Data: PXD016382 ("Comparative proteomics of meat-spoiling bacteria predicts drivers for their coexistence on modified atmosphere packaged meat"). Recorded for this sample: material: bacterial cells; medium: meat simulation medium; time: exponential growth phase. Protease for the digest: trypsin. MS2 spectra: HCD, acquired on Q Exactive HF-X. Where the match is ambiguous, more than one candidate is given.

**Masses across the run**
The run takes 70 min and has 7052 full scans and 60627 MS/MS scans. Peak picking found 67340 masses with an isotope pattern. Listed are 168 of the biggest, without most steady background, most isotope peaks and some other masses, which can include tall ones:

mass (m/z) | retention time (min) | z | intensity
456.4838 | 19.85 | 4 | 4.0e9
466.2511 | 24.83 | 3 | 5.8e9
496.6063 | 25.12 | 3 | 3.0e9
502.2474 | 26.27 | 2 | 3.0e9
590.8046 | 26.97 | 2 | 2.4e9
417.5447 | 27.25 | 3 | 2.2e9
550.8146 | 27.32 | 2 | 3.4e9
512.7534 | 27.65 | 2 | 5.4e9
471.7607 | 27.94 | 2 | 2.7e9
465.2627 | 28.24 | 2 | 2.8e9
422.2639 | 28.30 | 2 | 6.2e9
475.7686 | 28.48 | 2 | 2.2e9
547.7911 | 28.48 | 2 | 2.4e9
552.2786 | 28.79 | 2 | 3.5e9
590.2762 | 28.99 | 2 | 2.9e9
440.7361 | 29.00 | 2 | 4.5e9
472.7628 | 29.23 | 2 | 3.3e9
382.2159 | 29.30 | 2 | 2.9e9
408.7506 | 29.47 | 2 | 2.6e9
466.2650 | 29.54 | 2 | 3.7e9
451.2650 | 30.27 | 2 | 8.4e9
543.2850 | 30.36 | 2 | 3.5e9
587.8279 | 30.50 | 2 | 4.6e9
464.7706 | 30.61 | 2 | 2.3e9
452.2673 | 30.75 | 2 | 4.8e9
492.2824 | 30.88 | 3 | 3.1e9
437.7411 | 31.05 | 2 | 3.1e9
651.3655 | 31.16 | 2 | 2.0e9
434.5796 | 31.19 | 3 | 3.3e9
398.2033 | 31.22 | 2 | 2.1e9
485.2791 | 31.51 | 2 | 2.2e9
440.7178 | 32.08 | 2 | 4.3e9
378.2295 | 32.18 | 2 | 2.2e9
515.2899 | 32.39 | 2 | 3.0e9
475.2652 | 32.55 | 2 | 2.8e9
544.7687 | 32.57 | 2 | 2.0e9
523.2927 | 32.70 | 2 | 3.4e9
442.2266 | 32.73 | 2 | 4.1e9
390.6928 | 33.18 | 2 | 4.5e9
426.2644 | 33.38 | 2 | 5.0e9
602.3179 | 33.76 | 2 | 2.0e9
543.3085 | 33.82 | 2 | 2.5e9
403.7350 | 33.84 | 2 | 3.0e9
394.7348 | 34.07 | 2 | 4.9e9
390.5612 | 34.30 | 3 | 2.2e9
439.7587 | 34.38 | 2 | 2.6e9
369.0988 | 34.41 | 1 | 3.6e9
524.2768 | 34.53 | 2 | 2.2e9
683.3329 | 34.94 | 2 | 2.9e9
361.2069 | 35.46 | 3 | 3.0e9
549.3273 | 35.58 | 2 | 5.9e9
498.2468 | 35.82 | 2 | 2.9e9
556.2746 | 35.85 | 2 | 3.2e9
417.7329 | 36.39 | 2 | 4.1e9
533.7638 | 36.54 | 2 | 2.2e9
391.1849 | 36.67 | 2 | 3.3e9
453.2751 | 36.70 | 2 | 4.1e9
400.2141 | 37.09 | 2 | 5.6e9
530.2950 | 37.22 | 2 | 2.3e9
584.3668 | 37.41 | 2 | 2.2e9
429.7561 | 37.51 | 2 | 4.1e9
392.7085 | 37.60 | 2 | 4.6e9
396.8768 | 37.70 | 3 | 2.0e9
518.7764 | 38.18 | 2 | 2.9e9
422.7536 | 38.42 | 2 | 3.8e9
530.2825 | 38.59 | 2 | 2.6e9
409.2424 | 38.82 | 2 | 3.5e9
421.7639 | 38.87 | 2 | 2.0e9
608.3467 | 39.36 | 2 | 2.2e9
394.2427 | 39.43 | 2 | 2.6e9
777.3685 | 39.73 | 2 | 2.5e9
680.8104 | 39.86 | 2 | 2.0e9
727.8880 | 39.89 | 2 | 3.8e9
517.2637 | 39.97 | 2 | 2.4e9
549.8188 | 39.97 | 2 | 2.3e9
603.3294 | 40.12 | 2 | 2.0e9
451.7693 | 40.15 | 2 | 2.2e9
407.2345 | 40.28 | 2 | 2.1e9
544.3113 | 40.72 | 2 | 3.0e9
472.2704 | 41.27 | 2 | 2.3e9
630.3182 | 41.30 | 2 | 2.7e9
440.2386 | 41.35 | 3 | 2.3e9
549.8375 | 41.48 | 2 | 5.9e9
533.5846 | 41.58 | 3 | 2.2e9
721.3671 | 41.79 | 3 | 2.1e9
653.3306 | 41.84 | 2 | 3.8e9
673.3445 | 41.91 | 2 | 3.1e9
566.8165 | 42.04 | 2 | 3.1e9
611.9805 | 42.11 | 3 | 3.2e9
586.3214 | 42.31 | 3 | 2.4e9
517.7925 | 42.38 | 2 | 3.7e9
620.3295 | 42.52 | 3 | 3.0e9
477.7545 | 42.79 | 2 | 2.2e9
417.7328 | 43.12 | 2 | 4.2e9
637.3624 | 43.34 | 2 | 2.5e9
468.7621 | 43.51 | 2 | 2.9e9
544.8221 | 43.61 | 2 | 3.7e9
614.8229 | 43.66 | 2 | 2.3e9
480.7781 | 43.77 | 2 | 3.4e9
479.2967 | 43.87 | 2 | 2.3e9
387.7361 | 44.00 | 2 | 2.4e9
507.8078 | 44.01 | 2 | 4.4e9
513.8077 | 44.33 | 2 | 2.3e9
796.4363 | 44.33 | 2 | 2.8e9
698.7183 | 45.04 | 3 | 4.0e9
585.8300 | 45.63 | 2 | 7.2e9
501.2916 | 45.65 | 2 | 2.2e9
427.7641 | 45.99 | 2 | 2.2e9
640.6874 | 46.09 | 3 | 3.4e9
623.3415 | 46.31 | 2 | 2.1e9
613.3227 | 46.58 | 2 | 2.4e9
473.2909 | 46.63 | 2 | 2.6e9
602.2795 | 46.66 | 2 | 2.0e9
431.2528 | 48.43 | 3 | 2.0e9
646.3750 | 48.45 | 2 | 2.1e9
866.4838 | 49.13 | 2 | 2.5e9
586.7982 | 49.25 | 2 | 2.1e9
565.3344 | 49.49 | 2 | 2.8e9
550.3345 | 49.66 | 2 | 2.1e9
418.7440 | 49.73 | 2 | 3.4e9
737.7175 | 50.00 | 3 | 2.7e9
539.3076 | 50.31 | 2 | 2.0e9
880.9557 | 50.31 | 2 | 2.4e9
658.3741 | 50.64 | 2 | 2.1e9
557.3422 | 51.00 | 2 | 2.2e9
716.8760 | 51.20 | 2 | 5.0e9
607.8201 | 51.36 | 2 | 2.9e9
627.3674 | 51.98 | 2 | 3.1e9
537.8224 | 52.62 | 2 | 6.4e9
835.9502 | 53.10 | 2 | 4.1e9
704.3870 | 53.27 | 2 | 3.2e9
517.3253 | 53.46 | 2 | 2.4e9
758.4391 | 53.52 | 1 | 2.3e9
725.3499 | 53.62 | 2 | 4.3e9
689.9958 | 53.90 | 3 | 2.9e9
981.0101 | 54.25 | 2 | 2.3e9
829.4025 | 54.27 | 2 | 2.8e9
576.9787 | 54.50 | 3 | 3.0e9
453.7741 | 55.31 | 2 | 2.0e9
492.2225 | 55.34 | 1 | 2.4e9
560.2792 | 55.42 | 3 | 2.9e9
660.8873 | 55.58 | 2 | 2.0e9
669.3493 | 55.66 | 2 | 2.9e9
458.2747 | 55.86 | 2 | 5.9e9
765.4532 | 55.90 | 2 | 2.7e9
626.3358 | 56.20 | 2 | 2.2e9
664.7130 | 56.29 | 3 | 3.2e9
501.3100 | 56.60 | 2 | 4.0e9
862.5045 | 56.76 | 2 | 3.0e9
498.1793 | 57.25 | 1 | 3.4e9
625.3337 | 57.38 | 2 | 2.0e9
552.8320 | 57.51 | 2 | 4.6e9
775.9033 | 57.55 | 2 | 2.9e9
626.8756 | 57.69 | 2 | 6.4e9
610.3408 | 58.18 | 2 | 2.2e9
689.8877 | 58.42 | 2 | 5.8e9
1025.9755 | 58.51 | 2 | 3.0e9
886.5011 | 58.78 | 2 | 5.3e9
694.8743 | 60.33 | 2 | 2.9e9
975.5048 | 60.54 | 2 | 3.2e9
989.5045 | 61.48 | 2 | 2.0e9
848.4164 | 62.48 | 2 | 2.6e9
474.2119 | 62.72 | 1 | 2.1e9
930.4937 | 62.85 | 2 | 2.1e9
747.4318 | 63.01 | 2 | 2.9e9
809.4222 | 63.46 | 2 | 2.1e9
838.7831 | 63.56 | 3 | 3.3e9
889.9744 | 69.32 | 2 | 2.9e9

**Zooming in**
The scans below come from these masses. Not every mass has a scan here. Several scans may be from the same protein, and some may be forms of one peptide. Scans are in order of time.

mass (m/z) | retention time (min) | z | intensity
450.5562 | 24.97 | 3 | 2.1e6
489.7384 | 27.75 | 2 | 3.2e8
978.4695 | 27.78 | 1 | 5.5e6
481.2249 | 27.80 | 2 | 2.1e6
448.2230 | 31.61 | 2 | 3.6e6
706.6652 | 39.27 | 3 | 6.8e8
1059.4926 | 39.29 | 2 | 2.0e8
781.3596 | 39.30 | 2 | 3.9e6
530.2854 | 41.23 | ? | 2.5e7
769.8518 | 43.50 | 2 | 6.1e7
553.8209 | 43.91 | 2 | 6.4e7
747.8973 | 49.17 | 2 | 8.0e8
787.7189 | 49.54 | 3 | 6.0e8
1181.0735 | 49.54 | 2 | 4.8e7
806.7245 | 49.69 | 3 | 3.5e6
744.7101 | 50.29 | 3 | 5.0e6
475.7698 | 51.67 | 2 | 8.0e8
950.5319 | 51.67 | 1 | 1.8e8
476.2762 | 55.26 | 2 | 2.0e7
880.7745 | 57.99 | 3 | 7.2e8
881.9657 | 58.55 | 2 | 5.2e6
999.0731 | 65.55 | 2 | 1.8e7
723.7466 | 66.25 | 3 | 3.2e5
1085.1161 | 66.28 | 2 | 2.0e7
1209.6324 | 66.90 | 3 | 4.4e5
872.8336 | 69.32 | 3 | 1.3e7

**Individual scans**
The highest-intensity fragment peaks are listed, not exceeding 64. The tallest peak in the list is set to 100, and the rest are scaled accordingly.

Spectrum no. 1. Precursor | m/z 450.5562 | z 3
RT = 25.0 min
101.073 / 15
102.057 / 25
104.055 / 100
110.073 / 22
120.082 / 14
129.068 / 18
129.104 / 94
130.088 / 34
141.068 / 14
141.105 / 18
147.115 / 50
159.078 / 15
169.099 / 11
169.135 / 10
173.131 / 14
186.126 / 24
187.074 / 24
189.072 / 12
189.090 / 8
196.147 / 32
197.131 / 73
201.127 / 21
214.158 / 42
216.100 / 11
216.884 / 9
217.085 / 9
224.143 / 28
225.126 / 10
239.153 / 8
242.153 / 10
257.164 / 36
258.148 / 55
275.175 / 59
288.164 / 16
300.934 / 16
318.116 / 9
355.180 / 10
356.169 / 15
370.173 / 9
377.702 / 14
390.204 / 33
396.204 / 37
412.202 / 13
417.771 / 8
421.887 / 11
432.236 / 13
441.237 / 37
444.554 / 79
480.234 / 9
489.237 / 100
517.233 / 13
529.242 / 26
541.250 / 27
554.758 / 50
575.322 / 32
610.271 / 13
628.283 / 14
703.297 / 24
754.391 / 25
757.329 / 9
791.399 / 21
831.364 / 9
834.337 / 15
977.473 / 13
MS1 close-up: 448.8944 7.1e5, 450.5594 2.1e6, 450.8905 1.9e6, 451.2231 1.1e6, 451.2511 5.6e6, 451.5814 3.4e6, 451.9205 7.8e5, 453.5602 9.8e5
Suggested sequence: QLMGESEGKN(+0.98)QK (prob. 0.99)
Interpreted peaks:
147.12: y(1)+
275.18: y(2)+
390.20: y(3)+
575.32: y(5)+
288.16: y(5)++
791.40: y(7)+
396.20: y(7)++
977.47: y(9)+
489.24: y(9)++
554.76: y(10)++
370.17: y(10)+++
242.15: b(2)+
129.10: y(1)-H2O+
130.09: y(1)-NH3+
257.16: y(2)-H2O+
258.15: y(2)-NH3+
480.23: y(9)-H2O++
224.14: b(2)-H2O+
225.13: b(2)-NH3+
356.17: b(3)-NH3+
541.25: b(5)-H2O+
628.28: b(6)-H2O+
757.33: b(7)-H2O+
529.24: b(10)-H2O++
101.07: a(1)+
214.16: a(2)+
444.55: p-H2O+++
159.08: GE-CO internal
186.13: GK internal
187.07: GE internal
189.07: MG internal
189.09: ES-CO internal
217.09: ES internal
318.12: MGE internal
102.06: immonium E
104.06: immonium M

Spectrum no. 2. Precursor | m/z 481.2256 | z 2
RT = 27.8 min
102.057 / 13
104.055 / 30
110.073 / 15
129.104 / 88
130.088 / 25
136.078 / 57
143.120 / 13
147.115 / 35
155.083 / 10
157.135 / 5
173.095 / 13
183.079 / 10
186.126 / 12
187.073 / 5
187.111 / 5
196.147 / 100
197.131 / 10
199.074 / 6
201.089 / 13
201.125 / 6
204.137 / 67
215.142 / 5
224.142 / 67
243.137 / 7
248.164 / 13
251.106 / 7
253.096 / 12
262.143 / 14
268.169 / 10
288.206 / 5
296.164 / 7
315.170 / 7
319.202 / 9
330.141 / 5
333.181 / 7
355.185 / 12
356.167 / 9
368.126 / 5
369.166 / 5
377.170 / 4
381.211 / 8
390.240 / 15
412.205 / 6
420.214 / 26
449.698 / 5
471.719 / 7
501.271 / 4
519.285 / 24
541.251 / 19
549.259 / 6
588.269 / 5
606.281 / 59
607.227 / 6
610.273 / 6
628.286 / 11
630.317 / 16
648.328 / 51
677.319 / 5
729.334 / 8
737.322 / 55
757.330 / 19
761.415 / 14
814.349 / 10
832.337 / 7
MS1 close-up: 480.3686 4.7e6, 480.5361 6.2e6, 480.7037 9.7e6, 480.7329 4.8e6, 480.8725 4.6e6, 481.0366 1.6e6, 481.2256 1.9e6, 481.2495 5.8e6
Suggested sequence: (-17.03)-QLMGESEGK (prob. 0.99)
Interpreted peaks:
147.12: y(1)+
204.14: y(2)+
333.18: y(3)+
420.21: y(4)+
549.26: y(5)+
606.28: y(6)+
737.32: y(7)+
369.17: y(7)++
356.17: b(3)+
129.10: y(1)-H2O+
130.09: y(1)-NH3+
186.13: y(2)-H2O+
187.11: y(2)-NH3+
315.17: y(3)-H2O+
588.27: y(6)-H2O+
197.13: a(2)+
102.06: immonium E
104.06: immonium M
Looks chimeric with: EAIEEAATK [z=2] - b(2)+ 201.09, y(2)+ 248.16, y(3)+ 319.20, y(4)+ 390.24, y(5)+ 519.29, y(6)+ 648.33, y(7)+ 761.42

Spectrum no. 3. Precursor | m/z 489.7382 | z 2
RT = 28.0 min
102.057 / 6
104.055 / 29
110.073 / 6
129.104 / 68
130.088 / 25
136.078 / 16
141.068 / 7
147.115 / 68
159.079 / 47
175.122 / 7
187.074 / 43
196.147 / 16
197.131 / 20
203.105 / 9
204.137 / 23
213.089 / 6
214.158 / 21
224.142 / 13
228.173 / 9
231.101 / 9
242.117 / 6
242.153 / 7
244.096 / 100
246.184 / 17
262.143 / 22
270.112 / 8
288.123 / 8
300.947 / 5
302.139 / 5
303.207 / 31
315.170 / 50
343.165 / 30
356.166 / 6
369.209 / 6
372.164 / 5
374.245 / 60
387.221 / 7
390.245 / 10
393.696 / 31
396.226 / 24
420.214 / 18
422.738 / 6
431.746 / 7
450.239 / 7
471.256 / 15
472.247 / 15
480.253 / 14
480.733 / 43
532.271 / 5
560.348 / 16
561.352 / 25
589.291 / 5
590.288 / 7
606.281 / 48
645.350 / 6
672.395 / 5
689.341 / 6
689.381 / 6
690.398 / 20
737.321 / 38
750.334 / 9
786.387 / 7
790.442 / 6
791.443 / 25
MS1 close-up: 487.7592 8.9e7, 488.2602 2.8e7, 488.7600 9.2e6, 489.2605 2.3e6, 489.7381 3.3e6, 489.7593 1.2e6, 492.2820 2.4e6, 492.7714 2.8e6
Compared with scan 2, the neutral mass is about 17.03 Da heavier. Shared peaks include scan 2's y(1)+, y(2)+, y(4)+, y(6)+ and y(7)+.
Suggested sequence: QLMGESEGK (prob. 0.99)
Interpreted peaks:
147.12: y(1)+
204.14: y(2)+
420.21: y(4)+
606.28: y(6)+
737.32: y(7)+
242.15: b(2)+
129.10: y(1)-H2O+
130.09: y(1)-NH3+
315.17: y(3)-H2O+
224.14: b(2)-H2O+
356.17: b(3)-NH3+
214.16: a(2)+
480.73: p-H2O++
102.06: immonium E
104.06: immonium M

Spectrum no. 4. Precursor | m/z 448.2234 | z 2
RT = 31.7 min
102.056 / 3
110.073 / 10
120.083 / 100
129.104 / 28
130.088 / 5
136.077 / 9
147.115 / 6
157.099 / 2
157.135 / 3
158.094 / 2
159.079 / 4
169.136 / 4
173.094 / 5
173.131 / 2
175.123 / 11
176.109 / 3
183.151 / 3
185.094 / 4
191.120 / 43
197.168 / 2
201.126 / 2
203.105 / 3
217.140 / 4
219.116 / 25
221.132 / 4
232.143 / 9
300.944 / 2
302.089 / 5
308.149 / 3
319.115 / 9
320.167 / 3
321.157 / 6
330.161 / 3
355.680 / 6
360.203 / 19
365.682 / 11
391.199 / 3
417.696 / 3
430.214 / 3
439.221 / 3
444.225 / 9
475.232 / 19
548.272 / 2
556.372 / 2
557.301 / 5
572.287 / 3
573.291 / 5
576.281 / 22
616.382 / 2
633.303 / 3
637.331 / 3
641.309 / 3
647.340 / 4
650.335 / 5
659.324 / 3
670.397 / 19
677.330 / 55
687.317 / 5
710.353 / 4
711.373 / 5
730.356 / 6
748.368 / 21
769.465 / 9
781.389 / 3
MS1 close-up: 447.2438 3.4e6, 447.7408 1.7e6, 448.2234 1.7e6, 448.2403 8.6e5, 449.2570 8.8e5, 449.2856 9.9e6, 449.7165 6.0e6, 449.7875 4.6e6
Suggested sequence: FATTDANR (prob. 0.99)
Interpreted peaks:
175.12: y(1)+
360.20: y(3)+
475.23: y(4)+
576.28: y(5)+
677.33: y(6)+
748.37: y(7)+
219.12: b(2)+
320.17: b(3)+
158.09: y(1)-NH3+
659.32: y(6)-H2O+
330.16: y(6)-H2O++
730.36: y(7)-H2O+
365.68: y(7)-H2O++
191.12: a(2)+
439.22: p-H2O++
173.09: AT internal
185.09: TT-H2O internal
203.11: TT internal
120.08: immonium F

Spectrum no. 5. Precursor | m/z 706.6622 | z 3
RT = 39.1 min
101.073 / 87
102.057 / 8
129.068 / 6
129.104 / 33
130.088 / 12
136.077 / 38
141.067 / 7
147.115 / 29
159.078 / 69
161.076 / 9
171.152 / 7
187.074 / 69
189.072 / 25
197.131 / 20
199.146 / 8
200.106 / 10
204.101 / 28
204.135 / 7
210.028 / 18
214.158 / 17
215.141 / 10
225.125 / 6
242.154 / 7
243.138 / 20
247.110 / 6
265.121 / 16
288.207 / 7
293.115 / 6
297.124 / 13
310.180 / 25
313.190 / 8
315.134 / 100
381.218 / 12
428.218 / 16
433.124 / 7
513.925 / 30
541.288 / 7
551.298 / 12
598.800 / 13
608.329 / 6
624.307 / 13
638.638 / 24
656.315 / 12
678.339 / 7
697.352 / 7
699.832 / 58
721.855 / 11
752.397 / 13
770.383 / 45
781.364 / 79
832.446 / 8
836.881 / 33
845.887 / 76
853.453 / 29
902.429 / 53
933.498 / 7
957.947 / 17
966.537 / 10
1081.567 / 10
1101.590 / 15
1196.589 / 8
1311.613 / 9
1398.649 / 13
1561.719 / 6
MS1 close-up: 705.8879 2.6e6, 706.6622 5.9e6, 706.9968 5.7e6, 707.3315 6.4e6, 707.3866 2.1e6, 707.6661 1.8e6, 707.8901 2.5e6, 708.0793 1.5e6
Suggested sequence: DAQIEYSDDDITKNEAYK (prob. 0.99)
Interpreted peaks:
147.12: y(1)+
310.18: y(2)+
381.22: y(3)+
624.31: y(5)+
752.40: y(6)+
853.45: y(7)+
966.54: y(8)+
1081.57: y(9)+
541.29: y(9)++
1196.59: y(10)+
598.80: y(10)++
1311.61: y(11)+
656.32: y(11)++
1398.65: y(12)+
699.83: y(12)++
1561.72: y(13)+
781.36: y(13)++
845.89: y(14)++
902.43: y(15)++
187.07: b(2)+
315.13: b(3)+
428.22: b(4)+
129.10: y(1)-H2O+
130.09: y(1)-NH3+
836.88: y(14)-H2O++
957.95: y(16)-NH3++
297.12: b(3)-H2O+
159.08: a(2)+
197.13: IT-H2O internal
200.11: AQ internal
214.16: QI-CO internal
215.14: IT internal
225.13: IE-H2O internal
242.15: QI internal
243.14: IE internal
265.12: EY-CO internal
293.12: EY internal
313.19: AQI internal
433.12: SDDD internal
101.07: immonium Q
102.06: immonium E
136.08: immonium Y

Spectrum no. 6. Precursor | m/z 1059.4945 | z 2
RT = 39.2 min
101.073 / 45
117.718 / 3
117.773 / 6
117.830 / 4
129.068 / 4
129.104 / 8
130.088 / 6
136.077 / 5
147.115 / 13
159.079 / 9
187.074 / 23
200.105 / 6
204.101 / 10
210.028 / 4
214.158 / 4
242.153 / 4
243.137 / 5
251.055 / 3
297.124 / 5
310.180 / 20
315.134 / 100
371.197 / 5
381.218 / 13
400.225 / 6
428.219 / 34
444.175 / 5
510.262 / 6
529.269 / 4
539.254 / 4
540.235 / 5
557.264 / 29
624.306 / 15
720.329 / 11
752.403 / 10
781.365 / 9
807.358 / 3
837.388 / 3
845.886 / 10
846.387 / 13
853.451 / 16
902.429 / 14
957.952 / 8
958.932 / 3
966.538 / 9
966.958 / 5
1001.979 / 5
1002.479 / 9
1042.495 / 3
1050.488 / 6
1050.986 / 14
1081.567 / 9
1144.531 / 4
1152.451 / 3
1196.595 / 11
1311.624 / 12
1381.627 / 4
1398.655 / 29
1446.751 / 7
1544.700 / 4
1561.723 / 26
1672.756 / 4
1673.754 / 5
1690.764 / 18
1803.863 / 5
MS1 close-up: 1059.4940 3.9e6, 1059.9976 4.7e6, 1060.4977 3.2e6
The same neutral mass as scan 5, at another charge and at about the same time. Recurring here: that scan's y(9)+, y(10)+, y(11)+, y(12)+, y(13)+, y(13)++, y(14)++ and y(15)++.
Suggested sequence: DAQIEYSDDDITKNEAYK (prob. 0.99)
Interpreted peaks:
147.12: y(1)+
310.18: y(2)+
381.22: y(3)+
510.26: y(4)+
624.31: y(5)+
752.40: y(6)+
853.45: y(7)+
966.54: y(8)+
1081.57: y(9)+
1196.60: y(10)+
1311.62: y(11)+
1398.66: y(12)+
1561.72: y(13)+
781.37: y(13)++
1690.76: y(14)+
845.89: y(14)++
1803.86: y(15)+
902.43: y(15)++
1001.98: y(17)++
187.07: b(2)+
315.13: b(3)+
428.22: b(4)+
557.26: b(5)+
720.33: b(6)+
807.36: b(7)+
1152.45: b(10)+
129.10: y(1)-H2O+
130.09: y(1)-NH3+
1381.63: y(12)-NH3+
1544.70: y(13)-NH3+
1672.76: y(14)-H2O+
957.95: y(16)-NH3++
297.12: b(3)-H2O+
539.25: b(5)-H2O+
540.24: b(5)-NH3+
159.08: a(2)+
400.23: a(4)+
529.27: a(5)+
1050.49: p-H2O++
1050.99: p-NH3++
200.11: AQ internal
214.16: QI-CO internal
242.15: QI internal
243.14: IE internal
371.20: QIE internal
101.07: immonium Q
136.08: immonium Y
846.39: y(14)++ isotope
1002.48: y(17)++ isotope
1673.75: y(14)-H2O+ isotope

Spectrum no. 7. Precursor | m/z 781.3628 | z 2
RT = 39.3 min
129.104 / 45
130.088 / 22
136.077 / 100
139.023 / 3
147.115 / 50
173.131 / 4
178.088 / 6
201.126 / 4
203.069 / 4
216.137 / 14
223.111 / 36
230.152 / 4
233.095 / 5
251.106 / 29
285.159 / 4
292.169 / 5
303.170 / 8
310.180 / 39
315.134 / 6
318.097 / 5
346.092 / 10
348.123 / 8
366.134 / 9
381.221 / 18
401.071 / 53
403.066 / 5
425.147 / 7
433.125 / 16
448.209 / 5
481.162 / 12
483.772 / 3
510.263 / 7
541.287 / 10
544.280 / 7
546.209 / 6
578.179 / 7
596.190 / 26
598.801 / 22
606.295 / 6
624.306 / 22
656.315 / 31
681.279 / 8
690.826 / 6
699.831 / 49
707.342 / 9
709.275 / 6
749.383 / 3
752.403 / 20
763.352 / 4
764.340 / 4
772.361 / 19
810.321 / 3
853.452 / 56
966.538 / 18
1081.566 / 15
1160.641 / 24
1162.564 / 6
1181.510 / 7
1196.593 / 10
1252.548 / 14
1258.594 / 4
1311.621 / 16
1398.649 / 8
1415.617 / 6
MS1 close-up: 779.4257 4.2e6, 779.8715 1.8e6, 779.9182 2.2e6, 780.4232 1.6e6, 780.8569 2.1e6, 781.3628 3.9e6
Compared with scan 5, the neutral mass is about 556.25 Da lighter. The two peak together, so the shorter may have broken off the longer in the ion source. The peaks in common include that scan's y(9)+, y(9)++, y(10)+, y(10)++, y(11)+, y(11)++, y(12)+ and y(12)++.
Suggested sequence: YSDDDITKNEAYK (prob. 0.99)
Interpreted peaks:
147.12: y(1)+
310.18: y(2)+
381.22: y(3)+
510.26: y(4)+
624.31: y(5)+
752.40: y(6)+
853.45: y(7)+
966.54: y(8)+
483.77: y(8)++
1081.57: y(9)+
541.29: y(9)++
1196.59: y(10)+
598.80: y(10)++
1311.62: y(11)+
656.32: y(11)++
1398.65: y(12)+
699.83: y(12)++
251.11: b(2)+
366.13: b(3)+
481.16: b(4)+
596.19: b(5)+
709.28: b(6)+
810.32: b(7)+
1181.51: b(10)+
1252.55: b(11)+
1415.62: b(12)+
129.10: y(1)-H2O+
130.09: y(1)-NH3+
292.17: y(2)-H2O+
606.30: y(5)-H2O+
690.83: y(12)-H2O++
233.10: b(2)-H2O+
348.12: b(3)-H2O+
578.18: b(5)-H2O+
223.11: a(2)+
681.28: a(6)+
772.36: p-H2O++
203.07: SD internal
230.15: TK internal
315.13: NEA internal
318.10: SDD internal
346.09: DDD internal
433.13: SDDD internal
136.08: immonium Y

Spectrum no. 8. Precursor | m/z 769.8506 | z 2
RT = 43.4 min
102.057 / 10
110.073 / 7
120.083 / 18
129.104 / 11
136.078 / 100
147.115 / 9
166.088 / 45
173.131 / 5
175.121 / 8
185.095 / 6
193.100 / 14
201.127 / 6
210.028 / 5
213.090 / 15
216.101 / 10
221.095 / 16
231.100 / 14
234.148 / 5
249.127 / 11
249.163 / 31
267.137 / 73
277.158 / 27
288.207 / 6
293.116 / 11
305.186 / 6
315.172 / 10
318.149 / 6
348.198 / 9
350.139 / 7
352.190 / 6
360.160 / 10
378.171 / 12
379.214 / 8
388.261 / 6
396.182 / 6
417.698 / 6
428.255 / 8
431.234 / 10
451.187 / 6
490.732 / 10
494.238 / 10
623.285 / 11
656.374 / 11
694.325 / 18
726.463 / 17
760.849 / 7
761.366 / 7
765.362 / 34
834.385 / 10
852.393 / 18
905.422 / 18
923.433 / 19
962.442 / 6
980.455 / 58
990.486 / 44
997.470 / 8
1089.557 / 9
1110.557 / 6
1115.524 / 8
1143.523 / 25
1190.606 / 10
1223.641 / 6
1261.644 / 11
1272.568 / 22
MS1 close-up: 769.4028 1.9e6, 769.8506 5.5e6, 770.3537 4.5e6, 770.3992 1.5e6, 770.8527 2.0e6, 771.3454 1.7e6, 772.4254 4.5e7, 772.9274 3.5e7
Suggested sequence: GALHDEAASAGYETF (prob. 0.99)
Interpreted peaks:
166.09: y(1)+
267.14: y(2)+
396.18: y(3)+
379.21: b(4)+
494.24: b(5)+
623.29: b(6)+
694.33: b(7)+
765.36: b(8)+
852.39: b(9)+
923.43: b(10)+
980.46: b(11)+
490.73: b(11)++
1143.52: b(12)+
1272.57: b(13)+
249.13: y(2)-H2O+
378.17: y(3)-H2O+
834.39: b(9)-H2O+
417.70: b(9)-H2O++
905.42: b(10)-H2O+
962.44: b(11)-H2O+
1115.52: a(12)+
760.85: p-H2O++
193.10: GY-CO internal
213.09: ET-H2O internal
216.10: SAG internal
221.10: GY internal
231.10: ET internal
293.12: YE internal
350.14: GYE internal
451.19: GYET internal
102.06: immonium E
110.07: immonium H
120.08: immonium F
136.08: immonium Y

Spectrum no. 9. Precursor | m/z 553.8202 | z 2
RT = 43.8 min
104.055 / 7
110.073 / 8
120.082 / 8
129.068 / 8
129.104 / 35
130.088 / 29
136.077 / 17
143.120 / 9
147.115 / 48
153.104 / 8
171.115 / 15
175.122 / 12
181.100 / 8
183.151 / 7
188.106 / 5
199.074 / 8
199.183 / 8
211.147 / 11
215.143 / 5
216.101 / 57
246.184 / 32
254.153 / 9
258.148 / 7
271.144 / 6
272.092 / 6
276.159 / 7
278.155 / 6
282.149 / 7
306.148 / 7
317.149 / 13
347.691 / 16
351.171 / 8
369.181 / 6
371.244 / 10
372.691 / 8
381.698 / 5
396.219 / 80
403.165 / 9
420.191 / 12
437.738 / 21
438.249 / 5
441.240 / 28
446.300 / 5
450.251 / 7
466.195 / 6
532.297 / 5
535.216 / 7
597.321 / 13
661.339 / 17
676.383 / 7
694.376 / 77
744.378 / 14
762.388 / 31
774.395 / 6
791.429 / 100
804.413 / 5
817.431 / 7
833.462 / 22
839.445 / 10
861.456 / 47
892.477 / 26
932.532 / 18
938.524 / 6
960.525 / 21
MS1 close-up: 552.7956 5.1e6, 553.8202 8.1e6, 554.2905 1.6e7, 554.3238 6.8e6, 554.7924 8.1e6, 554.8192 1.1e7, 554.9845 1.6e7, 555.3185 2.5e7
Suggested sequence: RDLFETVVK (prob. 0.98)
Interpreted peaks:
147.12: y(1)+
246.18: y(2)+
446.30: y(4)+
532.30: b(4)+
661.34: b(5)+
762.39: b(6)+
381.70: b(6)++
861.46: b(7)+
960.53: b(8)+
129.10: y(1)-H2O+
130.09: y(1)-NH3+
215.14: y(4)-NH3++
744.38: b(6)-H2O+
372.69: b(6)-H2O++
833.46: a(7)+
932.53: a(8)+
120.08: immonium F
Looks chimeric with: TNTPPFFQR [z=2] - y(1)+ 175.12, b(2)+ 216.10, b(3)+ 317.15, y(3)+ 450.25, y(4)+ 597.32, y(5)+ 694.38, y(6)+ 791.43, y(7)+ 892.48

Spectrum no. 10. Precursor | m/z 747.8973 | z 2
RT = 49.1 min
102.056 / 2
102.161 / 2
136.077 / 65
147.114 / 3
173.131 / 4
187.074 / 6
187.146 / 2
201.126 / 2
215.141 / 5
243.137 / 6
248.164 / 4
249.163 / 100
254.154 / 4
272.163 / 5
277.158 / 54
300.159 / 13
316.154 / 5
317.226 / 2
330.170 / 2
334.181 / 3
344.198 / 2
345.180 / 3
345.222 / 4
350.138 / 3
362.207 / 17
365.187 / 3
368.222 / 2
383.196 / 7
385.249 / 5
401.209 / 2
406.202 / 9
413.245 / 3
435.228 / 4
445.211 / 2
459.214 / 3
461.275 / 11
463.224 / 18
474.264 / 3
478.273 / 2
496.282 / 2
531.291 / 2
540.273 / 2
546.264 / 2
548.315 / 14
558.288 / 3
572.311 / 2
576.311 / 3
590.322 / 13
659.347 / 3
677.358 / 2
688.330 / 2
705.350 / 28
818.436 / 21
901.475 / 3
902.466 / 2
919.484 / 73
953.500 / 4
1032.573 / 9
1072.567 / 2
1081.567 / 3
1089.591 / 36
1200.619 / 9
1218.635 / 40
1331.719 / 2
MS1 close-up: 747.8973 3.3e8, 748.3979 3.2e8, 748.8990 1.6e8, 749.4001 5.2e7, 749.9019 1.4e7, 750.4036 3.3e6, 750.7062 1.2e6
Suggested sequence: YLEGITIDEVNTK (prob. 0.99)
Interpreted peaks:
147.11: y(1)+
248.16: y(2)+
362.21: y(3)+
461.28: y(4)+
590.32: y(5)+
705.35: y(6)+
818.44: y(7)+
919.48: y(8)+
1032.57: y(9)+
1089.59: y(10)+
1218.64: y(11)+
1331.72: y(12)+
277.16: b(2)+
406.20: b(3)+
463.22: b(4)+
576.31: b(5)+
677.36: b(6)+
344.20: y(3)-H2O+
345.18: y(3)-NH3+
572.31: y(5)-H2O+
401.21: y(7)-NH3++
901.48: y(8)-H2O+
902.47: y(8)-NH3+
1072.57: y(10)-NH3+
1200.62: y(11)-H2O+
445.21: b(4)-H2O+
659.35: b(6)-H2O+
249.16: a(2)+
435.23: a(4)+
548.32: a(5)+
187.07: EG internal
187.15: IT-CO internal
215.14: IT internal
243.14: LE internal
254.15: GIT-H2O internal
272.16: GIT internal
300.16: LEG internal
330.17: TID internal
385.25: GITI internal
413.25: LEGI internal
459.21: TIDE internal
102.06: immonium E
136.08: immonium Y

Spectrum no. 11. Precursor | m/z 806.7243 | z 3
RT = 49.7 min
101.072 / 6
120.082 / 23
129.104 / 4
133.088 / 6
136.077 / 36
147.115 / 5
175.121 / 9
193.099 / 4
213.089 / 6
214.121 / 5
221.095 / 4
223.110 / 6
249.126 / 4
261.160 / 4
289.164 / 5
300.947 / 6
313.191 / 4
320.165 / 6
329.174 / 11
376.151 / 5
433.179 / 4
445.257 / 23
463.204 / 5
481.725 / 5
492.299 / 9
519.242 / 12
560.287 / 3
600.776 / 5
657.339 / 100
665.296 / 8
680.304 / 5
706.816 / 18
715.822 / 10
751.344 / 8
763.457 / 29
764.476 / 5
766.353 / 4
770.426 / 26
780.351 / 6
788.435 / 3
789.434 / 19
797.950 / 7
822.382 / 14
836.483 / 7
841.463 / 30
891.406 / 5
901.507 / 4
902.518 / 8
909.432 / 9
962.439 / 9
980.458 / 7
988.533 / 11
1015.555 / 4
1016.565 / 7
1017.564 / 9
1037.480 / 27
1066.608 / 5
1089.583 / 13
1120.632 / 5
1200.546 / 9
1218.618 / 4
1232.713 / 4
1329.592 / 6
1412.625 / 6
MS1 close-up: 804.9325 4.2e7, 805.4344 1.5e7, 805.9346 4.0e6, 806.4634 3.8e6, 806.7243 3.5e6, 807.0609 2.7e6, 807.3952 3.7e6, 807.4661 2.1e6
Suggested sequence: GALH(+57.02)DEAASAGYETFAIPDGVGGR (prob. 0.50); alternatively (+57.02)-GALHDEAASAGYETFAIPDGVGGR (prob. 0.10); alternatively GALHD(+57.02)EAASAGYETFAIPDGVGGR (prob. 0.05); alternatively GALHDE(+57.02)AASAGYETFAIPDGVGGR (prob. 0.05)
Too few site-determining ions to place the modification firmly.
Interpreted peaks (top candidate):
175.12: y(1)+
289.16: y(3)+
445.26: y(5)+
560.29: y(6)+
657.34: y(7)+
329.17: y(7)++
770.43: y(8)+
841.46: y(9)+
988.53: y(10)+
1089.58: y(11)+
1218.62: y(12)+
680.30: b(6)+
751.34: b(7)+
822.38: b(8)+
980.46: b(10)+
1037.48: b(11)+
519.24: b(11)++
1200.55: b(12)+
600.78: b(12)++
1329.59: b(13)+
665.30: b(13)++
715.82: b(14)++
320.17: y(7)-H2O++
891.41: b(9)-H2O+
962.44: b(10)-H2O+
481.73: b(10)-H2O++
1412.63: b(14)-H2O+
706.82: b(14)-H2O++
780.35: b(15)-H2O++
101.07: a(2)+
193.10: GY-CO internal
213.09: PD internal
214.12: GVG internal
221.10: GY internal
249.13: TF internal
120.08: immonium F
136.08: immonium Y

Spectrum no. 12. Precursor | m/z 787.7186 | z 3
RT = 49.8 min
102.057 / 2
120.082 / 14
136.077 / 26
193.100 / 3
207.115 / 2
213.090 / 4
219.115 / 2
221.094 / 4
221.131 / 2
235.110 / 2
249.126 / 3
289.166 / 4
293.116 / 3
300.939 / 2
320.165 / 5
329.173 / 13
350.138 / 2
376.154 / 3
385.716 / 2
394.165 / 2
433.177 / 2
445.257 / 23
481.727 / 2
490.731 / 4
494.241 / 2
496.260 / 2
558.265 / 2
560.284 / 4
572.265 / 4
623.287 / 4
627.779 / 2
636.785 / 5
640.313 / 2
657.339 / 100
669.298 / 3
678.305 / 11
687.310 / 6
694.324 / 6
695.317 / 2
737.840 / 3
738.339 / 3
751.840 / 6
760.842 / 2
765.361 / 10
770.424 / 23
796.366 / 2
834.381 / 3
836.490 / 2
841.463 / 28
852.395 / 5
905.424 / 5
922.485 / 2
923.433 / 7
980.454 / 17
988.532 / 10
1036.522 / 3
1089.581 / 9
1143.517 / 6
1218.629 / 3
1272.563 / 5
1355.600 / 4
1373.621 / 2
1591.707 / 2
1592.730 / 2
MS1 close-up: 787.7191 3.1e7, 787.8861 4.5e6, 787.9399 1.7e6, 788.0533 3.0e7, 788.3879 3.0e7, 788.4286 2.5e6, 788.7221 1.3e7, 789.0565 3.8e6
Relative to scan 8, this peptide measures about 822.45 Da heavier. The peaks in common include that scan's b(7)+, b(8)+, b(9)+, b(10)+, b(11)+, b(11)++, b(12)+ and b(13)+. Moved by the same mass: that scan's y(1)+ to 988.53 (y(10)+ here), y(2)+ to 1089.58 (y(11)+ here), y(3)+ to 1218.63 (y(12)+ here).
Suggested sequence: GALHDEAASAGYETFAIPDGVGGR (prob. 0.99)
Interpreted peaks:
289.17: y(3)+
445.26: y(5)+
560.28: y(6)+
657.34: y(7)+
329.17: y(7)++
770.42: y(8)+
385.72: y(8)++
841.46: y(9)+
988.53: y(10)+
1089.58: y(11)+
1218.63: y(12)+
494.24: b(5)+
623.29: b(6)+
694.32: b(7)+
765.36: b(8)+
852.40: b(9)+
923.43: b(10)+
980.45: b(11)+
490.73: b(11)++
1143.52: b(12)+
572.27: b(12)++
1272.56: b(13)+
636.79: b(13)++
1373.62: b(14)+
687.31: b(14)++
760.84: b(15)++
1591.71: b(16)+
796.37: b(16)++
640.31: y(7)-NH3+
320.17: y(7)-H2O++
834.38: b(9)-H2O+
905.42: b(10)-H2O+
481.73: b(11)-H2O++
627.78: b(13)-H2O++
1355.60: b(14)-H2O+
678.31: b(14)-H2O++
751.84: b(15)-H2O++
193.10: GY-CO internal
213.09: PD internal
219.12: FA internal
221.09: GY internal
221.13: TF-CO internal
249.13: TF internal
293.12: YE internal
350.14: GYE internal
376.15: YET-H2O internal
394.17: YET internal
102.06: immonium E
120.08: immonium F
136.08: immonium Y

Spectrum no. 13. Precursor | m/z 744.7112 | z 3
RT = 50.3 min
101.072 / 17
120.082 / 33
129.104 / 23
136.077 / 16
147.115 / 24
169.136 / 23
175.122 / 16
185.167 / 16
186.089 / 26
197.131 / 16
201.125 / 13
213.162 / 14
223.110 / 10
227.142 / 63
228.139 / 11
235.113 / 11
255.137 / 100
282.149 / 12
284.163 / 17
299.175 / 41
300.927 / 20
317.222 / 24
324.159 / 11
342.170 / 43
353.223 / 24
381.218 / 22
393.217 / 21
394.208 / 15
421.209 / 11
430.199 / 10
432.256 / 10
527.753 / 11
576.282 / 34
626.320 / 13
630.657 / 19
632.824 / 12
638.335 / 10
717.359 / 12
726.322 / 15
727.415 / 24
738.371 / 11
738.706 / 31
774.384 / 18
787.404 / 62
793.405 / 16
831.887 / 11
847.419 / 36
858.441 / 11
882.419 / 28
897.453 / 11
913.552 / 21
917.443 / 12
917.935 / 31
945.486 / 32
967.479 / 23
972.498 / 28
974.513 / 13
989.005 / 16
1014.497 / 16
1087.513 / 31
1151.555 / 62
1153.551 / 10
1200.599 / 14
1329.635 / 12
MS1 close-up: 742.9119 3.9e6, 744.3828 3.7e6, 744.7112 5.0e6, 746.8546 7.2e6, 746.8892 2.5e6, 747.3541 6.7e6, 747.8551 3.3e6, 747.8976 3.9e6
Suggested sequence: LDNPVSNLDLPHEAGNNDGLK (prob. 0.99)
Interpreted peaks:
147.12: y(1)+
317.22: y(3)+
717.36: y(7)+
917.44: y(9)+
527.75: y(10)++
1151.56: y(11)+
576.28: y(11)++
632.82: y(12)++
847.42: y(16)++
945.49: y(18)++
630.66: y(18)+++
626.32: b(6)+
129.10: y(1)-H2O+
738.37: y(14)-NH3++
201.13: a(2)+
738.71: p-H2O+++
284.16: PVS internal
430.20: SNLD internal

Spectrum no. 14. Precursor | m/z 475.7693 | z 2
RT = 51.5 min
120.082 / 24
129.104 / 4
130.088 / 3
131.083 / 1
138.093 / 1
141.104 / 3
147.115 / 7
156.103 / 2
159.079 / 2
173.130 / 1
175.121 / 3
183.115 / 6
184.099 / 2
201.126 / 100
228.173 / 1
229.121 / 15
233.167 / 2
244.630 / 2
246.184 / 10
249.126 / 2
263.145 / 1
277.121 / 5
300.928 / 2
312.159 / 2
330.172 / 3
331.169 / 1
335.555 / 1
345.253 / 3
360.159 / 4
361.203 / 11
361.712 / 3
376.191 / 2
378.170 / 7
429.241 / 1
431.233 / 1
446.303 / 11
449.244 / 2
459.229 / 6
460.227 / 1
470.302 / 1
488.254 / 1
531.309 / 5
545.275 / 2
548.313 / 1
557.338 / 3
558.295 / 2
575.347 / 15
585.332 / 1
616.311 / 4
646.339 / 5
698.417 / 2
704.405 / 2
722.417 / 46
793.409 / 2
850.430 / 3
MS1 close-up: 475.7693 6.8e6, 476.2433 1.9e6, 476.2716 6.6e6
Against scan 9, the neutral mass is about 156.10 Da lighter. Shared peaks include that scan's y(1)+, y(2)+ and y(4)+. Moved by the same mass: that scan's b(4)+ to 376.19 (b(3)+ here).
Suggested sequence: DLFETVVK (prob. 0.99)
Interpreted peaks:
147.12: y(1)+
246.18: y(2)+
345.25: y(3)+
446.30: y(4)+
575.35: y(5)+
722.42: y(6)+
361.71: y(6)++
229.12: b(2)+
376.19: b(3)+
129.10: y(1)-H2O+
130.09: y(1)-NH3+
228.17: y(2)-H2O+
557.34: y(5)-H2O+
704.41: y(6)-H2O+
201.13: a(2)+
249.13: FE-CO internal
277.12: FE internal
312.16: ETV-H2O internal
330.17: ETV internal
360.16: FET-H2O internal
378.17: FET internal
429.24: ETVV internal
120.08: immonium F
Looks chimeric with: DLKIDLIAGPESR [z=3] - y(1)+ 175.12, b(4)+ 470.30, y(4)+ 488.25, y(5)+ 545.28, b(5)+ 585.33, y(6)+ 616.31, b(6)+ 698.42

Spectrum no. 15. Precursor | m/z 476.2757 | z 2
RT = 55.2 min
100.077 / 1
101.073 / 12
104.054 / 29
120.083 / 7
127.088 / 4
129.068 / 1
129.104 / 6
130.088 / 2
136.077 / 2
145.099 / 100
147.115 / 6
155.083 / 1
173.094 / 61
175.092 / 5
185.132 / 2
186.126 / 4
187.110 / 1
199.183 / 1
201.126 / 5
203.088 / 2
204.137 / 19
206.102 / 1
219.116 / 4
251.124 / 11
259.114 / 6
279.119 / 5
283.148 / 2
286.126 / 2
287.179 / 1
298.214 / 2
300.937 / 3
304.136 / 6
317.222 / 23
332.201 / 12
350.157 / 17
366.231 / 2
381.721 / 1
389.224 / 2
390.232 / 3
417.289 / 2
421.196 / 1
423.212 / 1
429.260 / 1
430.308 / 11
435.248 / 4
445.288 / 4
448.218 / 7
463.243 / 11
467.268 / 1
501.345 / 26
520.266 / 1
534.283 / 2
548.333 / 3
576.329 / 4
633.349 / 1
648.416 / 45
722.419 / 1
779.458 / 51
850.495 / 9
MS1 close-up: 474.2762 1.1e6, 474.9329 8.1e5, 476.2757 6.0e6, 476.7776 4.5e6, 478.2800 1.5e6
Suggested sequence: TAMFALLGK (prob. 0.99)
Interpreted peaks:
147.12: y(1)+
204.14: y(2)+
317.22: y(3)+
430.31: y(4)+
501.35: y(5)+
648.42: y(6)+
779.46: y(7)+
390.23: y(7)++
850.50: y(8)+
173.09: b(2)+
304.14: b(3)+
129.10: y(1)-H2O+
130.09: y(1)-NH3+
186.13: y(2)-H2O+
187.11: y(2)-NH3+
381.72: y(7)-NH3++
155.08: b(2)-H2O+
286.13: b(3)-H2O+
145.10: a(2)+
467.27: p-H2O++
175.09: AM-CO internal
185.13: AL internal
203.09: AM internal
219.12: FA internal
251.12: MF-CO internal
279.12: MF internal
298.21: ALL internal
332.20: FAL internal
350.16: AMF internal
421.20: AMFA internal
445.29: FALL internal
463.24: MFAL internal
104.05: immonium M
120.08: immonium F

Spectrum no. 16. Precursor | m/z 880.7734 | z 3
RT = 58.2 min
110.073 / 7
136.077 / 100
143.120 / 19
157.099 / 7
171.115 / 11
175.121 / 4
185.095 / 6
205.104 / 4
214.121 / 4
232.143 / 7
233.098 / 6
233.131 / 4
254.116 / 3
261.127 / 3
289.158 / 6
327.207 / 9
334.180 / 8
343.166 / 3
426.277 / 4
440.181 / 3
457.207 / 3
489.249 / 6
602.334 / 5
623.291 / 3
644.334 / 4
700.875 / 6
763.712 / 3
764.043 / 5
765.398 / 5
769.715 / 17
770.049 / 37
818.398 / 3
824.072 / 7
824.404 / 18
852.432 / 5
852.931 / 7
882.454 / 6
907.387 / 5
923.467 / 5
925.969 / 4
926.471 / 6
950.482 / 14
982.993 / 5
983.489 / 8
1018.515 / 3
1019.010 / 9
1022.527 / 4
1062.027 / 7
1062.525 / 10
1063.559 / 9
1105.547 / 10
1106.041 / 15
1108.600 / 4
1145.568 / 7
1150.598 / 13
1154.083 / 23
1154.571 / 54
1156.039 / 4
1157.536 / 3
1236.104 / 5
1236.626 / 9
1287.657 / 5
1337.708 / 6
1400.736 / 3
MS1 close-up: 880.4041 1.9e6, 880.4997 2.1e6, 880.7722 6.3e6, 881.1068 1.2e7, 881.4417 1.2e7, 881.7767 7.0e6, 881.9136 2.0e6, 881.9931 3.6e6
Suggested sequence: GIYPSSANFSTDLHSLGQYIQEGR (prob. 0.99)
Interpreted peaks:
175.12: y(1)+
232.14: y(2)+
489.25: y(4)+
602.33: y(5)+
765.40: y(6)+
950.48: y(8)+
1063.56: y(9)+
1150.60: y(10)+
1287.66: y(11)+
644.33: y(11)++
1400.74: y(12)+
700.88: y(12)++
852.43: y(15)++
925.97: y(16)++
982.99: y(17)++
1018.52: y(18)++
1062.03: y(19)++
1105.55: y(20)++
769.72: y(21)+++
824.07: y(22)+++
171.12: b(2)+
334.18: b(3)+
1145.57: y(21)-NH3++
143.12: a(2)+
157.10: PS-CO internal
185.10: PS internal
233.13: YP-CO internal
261.13: YP internal
343.17: PSSA internal
457.21: PSSAN internal
110.07: immonium H
136.08: immonium Y
770.05: y(21)+++ isotope
824.40: y(22)+++ isotope
852.93: y(15)++ isotope
926.47: y(16)++ isotope
983.49: y(17)++ isotope
1062.53: y(19)++ isotope
1106.04: y(20)++ isotope

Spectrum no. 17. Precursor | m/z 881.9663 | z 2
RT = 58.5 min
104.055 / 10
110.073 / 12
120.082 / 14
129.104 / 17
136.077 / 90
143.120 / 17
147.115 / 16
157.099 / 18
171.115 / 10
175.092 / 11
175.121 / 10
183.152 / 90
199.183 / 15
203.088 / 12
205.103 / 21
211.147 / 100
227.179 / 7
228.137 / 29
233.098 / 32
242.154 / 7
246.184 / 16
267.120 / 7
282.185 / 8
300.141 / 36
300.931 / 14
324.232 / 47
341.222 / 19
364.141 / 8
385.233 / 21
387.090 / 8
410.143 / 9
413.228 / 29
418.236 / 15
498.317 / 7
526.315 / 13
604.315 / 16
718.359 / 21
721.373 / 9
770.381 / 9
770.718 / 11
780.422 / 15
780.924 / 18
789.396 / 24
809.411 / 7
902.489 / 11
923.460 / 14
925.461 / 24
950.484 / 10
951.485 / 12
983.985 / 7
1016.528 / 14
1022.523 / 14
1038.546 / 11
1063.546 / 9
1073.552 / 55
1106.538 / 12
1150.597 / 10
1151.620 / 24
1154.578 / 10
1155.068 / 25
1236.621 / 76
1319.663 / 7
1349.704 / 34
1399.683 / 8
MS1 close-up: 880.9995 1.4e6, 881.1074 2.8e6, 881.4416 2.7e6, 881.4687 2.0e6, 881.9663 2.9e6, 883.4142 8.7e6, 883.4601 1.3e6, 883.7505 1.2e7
Suggested sequence: no confident match

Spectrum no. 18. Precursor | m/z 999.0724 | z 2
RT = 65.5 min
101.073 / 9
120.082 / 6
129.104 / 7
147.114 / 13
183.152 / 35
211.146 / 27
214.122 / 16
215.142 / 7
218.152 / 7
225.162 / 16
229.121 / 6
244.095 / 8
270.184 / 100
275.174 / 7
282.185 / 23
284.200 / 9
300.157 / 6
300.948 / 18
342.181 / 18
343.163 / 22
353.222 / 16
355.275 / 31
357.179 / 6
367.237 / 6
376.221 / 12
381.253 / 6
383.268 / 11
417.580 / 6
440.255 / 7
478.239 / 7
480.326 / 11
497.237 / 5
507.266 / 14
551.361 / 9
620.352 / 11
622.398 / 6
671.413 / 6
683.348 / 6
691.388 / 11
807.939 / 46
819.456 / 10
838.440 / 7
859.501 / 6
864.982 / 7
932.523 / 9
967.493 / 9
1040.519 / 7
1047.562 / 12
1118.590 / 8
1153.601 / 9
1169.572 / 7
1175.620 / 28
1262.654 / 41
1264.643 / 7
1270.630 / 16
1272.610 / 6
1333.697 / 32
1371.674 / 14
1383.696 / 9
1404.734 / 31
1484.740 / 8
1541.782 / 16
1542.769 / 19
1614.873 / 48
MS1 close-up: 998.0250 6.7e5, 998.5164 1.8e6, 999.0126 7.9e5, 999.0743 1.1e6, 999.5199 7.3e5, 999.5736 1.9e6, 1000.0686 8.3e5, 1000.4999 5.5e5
Suggested sequence: VGLLPIAASGADIQALMTGAK (prob. 0.99)
Interpreted peaks:
147.11: y(1)+
218.15: y(2)+
275.17: y(3)+
376.22: y(4)+
507.27: y(5)+
620.35: y(6)+
691.39: y(7)+
819.46: y(8)+
1047.56: y(10)+
1118.59: y(11)+
1175.62: y(12)+
1262.65: y(13)+
1333.70: y(14)+
1404.73: y(15)+
1614.87: y(17)+
807.94: y(17)++
270.18: b(3)+
383.27: b(4)+
480.33: b(5)+
129.10: a(2)+
355.28: a(4)+
183.15: LP-CO internal
211.15: LP internal
229.12: DI internal
244.10: GAD internal
282.19: PIA internal
284.20: GLL internal
300.16: ADI internal
353.22: PIAA internal
357.18: DIQ internal
381.25: GLLP internal
440.26: PIAAS internal
101.07: immonium Q

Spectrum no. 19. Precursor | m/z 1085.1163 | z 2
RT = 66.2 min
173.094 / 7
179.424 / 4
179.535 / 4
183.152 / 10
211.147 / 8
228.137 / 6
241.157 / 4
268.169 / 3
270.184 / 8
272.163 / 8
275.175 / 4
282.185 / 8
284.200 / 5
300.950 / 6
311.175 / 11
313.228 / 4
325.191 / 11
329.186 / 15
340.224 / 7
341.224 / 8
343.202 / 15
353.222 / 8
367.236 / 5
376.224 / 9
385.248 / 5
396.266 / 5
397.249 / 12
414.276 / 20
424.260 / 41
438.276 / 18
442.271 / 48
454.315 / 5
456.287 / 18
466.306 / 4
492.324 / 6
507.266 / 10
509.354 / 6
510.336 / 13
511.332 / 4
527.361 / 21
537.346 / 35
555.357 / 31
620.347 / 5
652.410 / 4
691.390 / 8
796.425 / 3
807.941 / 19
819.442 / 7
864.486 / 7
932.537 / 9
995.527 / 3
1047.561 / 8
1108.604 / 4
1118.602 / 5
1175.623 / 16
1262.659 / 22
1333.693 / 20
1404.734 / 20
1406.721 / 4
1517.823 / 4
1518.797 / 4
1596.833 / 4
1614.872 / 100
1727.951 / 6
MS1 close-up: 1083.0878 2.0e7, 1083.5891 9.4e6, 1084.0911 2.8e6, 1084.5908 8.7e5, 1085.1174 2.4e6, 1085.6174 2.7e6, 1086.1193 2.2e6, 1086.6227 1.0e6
Compared with scan 18, the neutral mass is about 172.09 Da heavier. Recurring here: scan 18's y(10)+, y(11)+, y(12)+, y(13)+, y(14)+, y(15)+, y(17)+ and y(17)++. Shifted by that mass: scan 18's b(3)+ to 442.27 (b(5)+ here), b(4)+ to 555.36 (b(6)+ here), b(5)+ to 652.41 (b(7)+ here).
Suggested sequence: TAVGLLPIAASGADIQALMTGAK (prob. 0.99)
Interpreted peaks:
275.18: y(3)+
376.22: y(4)+
507.27: y(5)+
620.35: y(6)+
691.39: y(7)+
819.44: y(8)+
932.54: y(9)+
1047.56: y(10)+
1118.60: y(11)+
1175.62: y(12)+
1262.66: y(13)+
1333.69: y(14)+
1404.73: y(15)+
1517.82: y(16)+
1614.87: y(17)+
807.94: y(17)++
1727.95: y(18)+
864.49: y(18)++
173.09: b(2)+
272.16: b(3)+
329.19: b(4)+
442.27: b(5)+
555.36: b(6)+
652.41: b(7)+
311.18: b(4)-H2O+
424.26: b(5)-H2O+
537.35: b(6)-H2O+
414.28: a(5)+
527.36: a(6)+
183.15: LP-CO internal
211.15: LP internal
228.14: AVG internal
270.18: VGL internal
282.19: PIA internal
284.20: GLL internal
341.22: AVGL internal
343.20: IAAS internal
353.22: PIAA internal

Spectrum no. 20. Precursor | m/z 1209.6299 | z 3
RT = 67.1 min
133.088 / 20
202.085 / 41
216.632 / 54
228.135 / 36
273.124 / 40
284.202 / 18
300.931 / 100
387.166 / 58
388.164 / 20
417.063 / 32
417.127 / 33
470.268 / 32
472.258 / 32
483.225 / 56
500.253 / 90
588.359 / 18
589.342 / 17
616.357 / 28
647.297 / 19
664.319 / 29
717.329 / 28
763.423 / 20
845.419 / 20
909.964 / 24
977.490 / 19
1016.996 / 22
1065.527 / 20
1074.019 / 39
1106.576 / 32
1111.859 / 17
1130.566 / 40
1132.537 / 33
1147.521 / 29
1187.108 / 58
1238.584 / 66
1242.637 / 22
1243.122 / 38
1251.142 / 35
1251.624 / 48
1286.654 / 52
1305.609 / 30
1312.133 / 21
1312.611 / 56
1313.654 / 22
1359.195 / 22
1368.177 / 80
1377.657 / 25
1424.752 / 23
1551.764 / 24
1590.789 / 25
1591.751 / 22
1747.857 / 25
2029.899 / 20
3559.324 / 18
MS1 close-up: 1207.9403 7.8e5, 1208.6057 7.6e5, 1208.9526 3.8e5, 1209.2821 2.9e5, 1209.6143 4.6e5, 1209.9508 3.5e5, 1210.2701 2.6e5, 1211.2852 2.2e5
Suggested sequence: unidentified

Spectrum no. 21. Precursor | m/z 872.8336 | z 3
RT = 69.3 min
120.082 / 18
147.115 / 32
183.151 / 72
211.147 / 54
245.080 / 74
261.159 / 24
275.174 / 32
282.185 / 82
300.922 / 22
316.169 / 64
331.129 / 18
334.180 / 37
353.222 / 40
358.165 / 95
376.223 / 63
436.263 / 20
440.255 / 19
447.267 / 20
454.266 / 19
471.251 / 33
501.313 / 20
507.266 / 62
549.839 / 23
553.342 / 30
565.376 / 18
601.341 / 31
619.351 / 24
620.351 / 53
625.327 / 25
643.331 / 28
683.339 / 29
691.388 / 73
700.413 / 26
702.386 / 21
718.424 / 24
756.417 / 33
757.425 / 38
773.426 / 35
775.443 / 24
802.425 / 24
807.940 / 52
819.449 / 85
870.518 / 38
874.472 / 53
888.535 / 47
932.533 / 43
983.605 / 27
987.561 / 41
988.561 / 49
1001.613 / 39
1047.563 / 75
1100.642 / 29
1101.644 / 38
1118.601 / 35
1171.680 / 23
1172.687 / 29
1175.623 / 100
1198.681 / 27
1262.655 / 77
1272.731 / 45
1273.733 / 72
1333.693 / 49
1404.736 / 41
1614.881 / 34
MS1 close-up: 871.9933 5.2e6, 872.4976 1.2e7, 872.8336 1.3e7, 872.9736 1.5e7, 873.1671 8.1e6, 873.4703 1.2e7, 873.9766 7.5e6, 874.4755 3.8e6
Suggested sequence: FSVLTAVGLLPIAASGADIQALMTGAK via the M+1 peak (prob. 0.99)
Interpreted peaks:
147.12: y(1)+
275.17: y(3)+
376.22: y(4)+
507.27: y(5)+
620.35: y(6)+
691.39: y(7)+
819.45: y(8)+
932.53: y(9)+
1047.56: y(10)+
1118.60: y(11)+
1175.62: y(12)+
1262.66: y(13)+
1333.69: y(14)+
1404.74: y(15)+
1614.88: y(17)+
807.94: y(17)++
334.18: b(3)+
447.27: b(4)+
619.35: b(6)+
718.42: b(7)+
775.44: b(8)+
888.54: b(9)+
1001.61: b(10)+
802.43: y(8)-NH3+
316.17: b(3)-H2O+
601.34: b(6)-H2O+
700.41: b(7)-H2O+
870.52: b(9)-H2O+
983.61: b(10)-H2O+
183.15: LP-CO internal
211.15: LP internal
282.19: PIA internal
331.13: SGAD internal
353.22: PIAA internal
440.26: PIAAS internal
120.08: immonium F

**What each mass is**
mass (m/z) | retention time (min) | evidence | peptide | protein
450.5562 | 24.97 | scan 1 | QLMGESEGKN(+0.98)QK | pgi
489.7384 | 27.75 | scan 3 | QLMGESEGK | pgi
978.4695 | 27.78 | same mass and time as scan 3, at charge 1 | QLMGESEGK | pgi
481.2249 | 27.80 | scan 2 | (-17.03)-QLMGESEGK | pgi
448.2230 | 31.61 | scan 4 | FATTDANR | pgi
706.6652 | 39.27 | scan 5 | DAQIEYSDDDITKNEAYK | pgi
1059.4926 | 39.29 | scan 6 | DAQIEYSDDDITKNEAYK | pgi
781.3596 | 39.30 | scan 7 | YSDDDITKNEAYK | pgi
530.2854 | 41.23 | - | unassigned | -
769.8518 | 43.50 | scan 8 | GALHDEAASAGYETF | pgi
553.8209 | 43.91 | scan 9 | RDLFETVVK | pgi
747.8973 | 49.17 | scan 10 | YLEGITIDEVNTK | pgi
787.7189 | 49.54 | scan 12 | GALHDEAASAGYETFAIPDGVGGR | pgi
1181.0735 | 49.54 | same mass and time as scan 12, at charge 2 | GALHDEAASAGYETFAIPDGVGGR | pgi
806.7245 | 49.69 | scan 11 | GALH(+57.02)DEAASAGYETFAIPDGVGGR (only a guess) | pgi, if the peptide is right
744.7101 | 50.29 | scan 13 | LDNPVSNLDLPHEAGNNDGLK | pgi
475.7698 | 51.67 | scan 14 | DLFETVVK | pgi
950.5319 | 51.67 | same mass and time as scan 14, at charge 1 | DLFETVVK | pgi
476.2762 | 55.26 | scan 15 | TAMFALLGK | pgi
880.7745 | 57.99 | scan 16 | GIYPSSANFSTDLHSLGQYIQEGR | pgi
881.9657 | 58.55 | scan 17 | unassigned | -
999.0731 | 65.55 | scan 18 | VGLLPIAASGADIQALMTGAK | pgi
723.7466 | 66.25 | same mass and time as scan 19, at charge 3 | TAVGLLPIAASGADIQALMTGAK | pgi
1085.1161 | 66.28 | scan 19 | TAVGLLPIAASGADIQALMTGAK | pgi
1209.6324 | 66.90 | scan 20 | unassigned | -
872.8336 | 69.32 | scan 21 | FSVLTAVGLLPIAASGADIQALMTGAK via the M+1 peak | pgi

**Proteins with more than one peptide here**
- Scans 1, 2, 3, 4, 5, 6, 7, 8, 9, 10, 12, 13, 14, 15, 16, 18, 19 and 21: 16 peptides of Glucose-6-phosphate isomerase (pgi, A0AB35FY63). These scans cover residues 176-252, 286-364 and 426-434 of its 450 residues. Scan 11 may belong here too.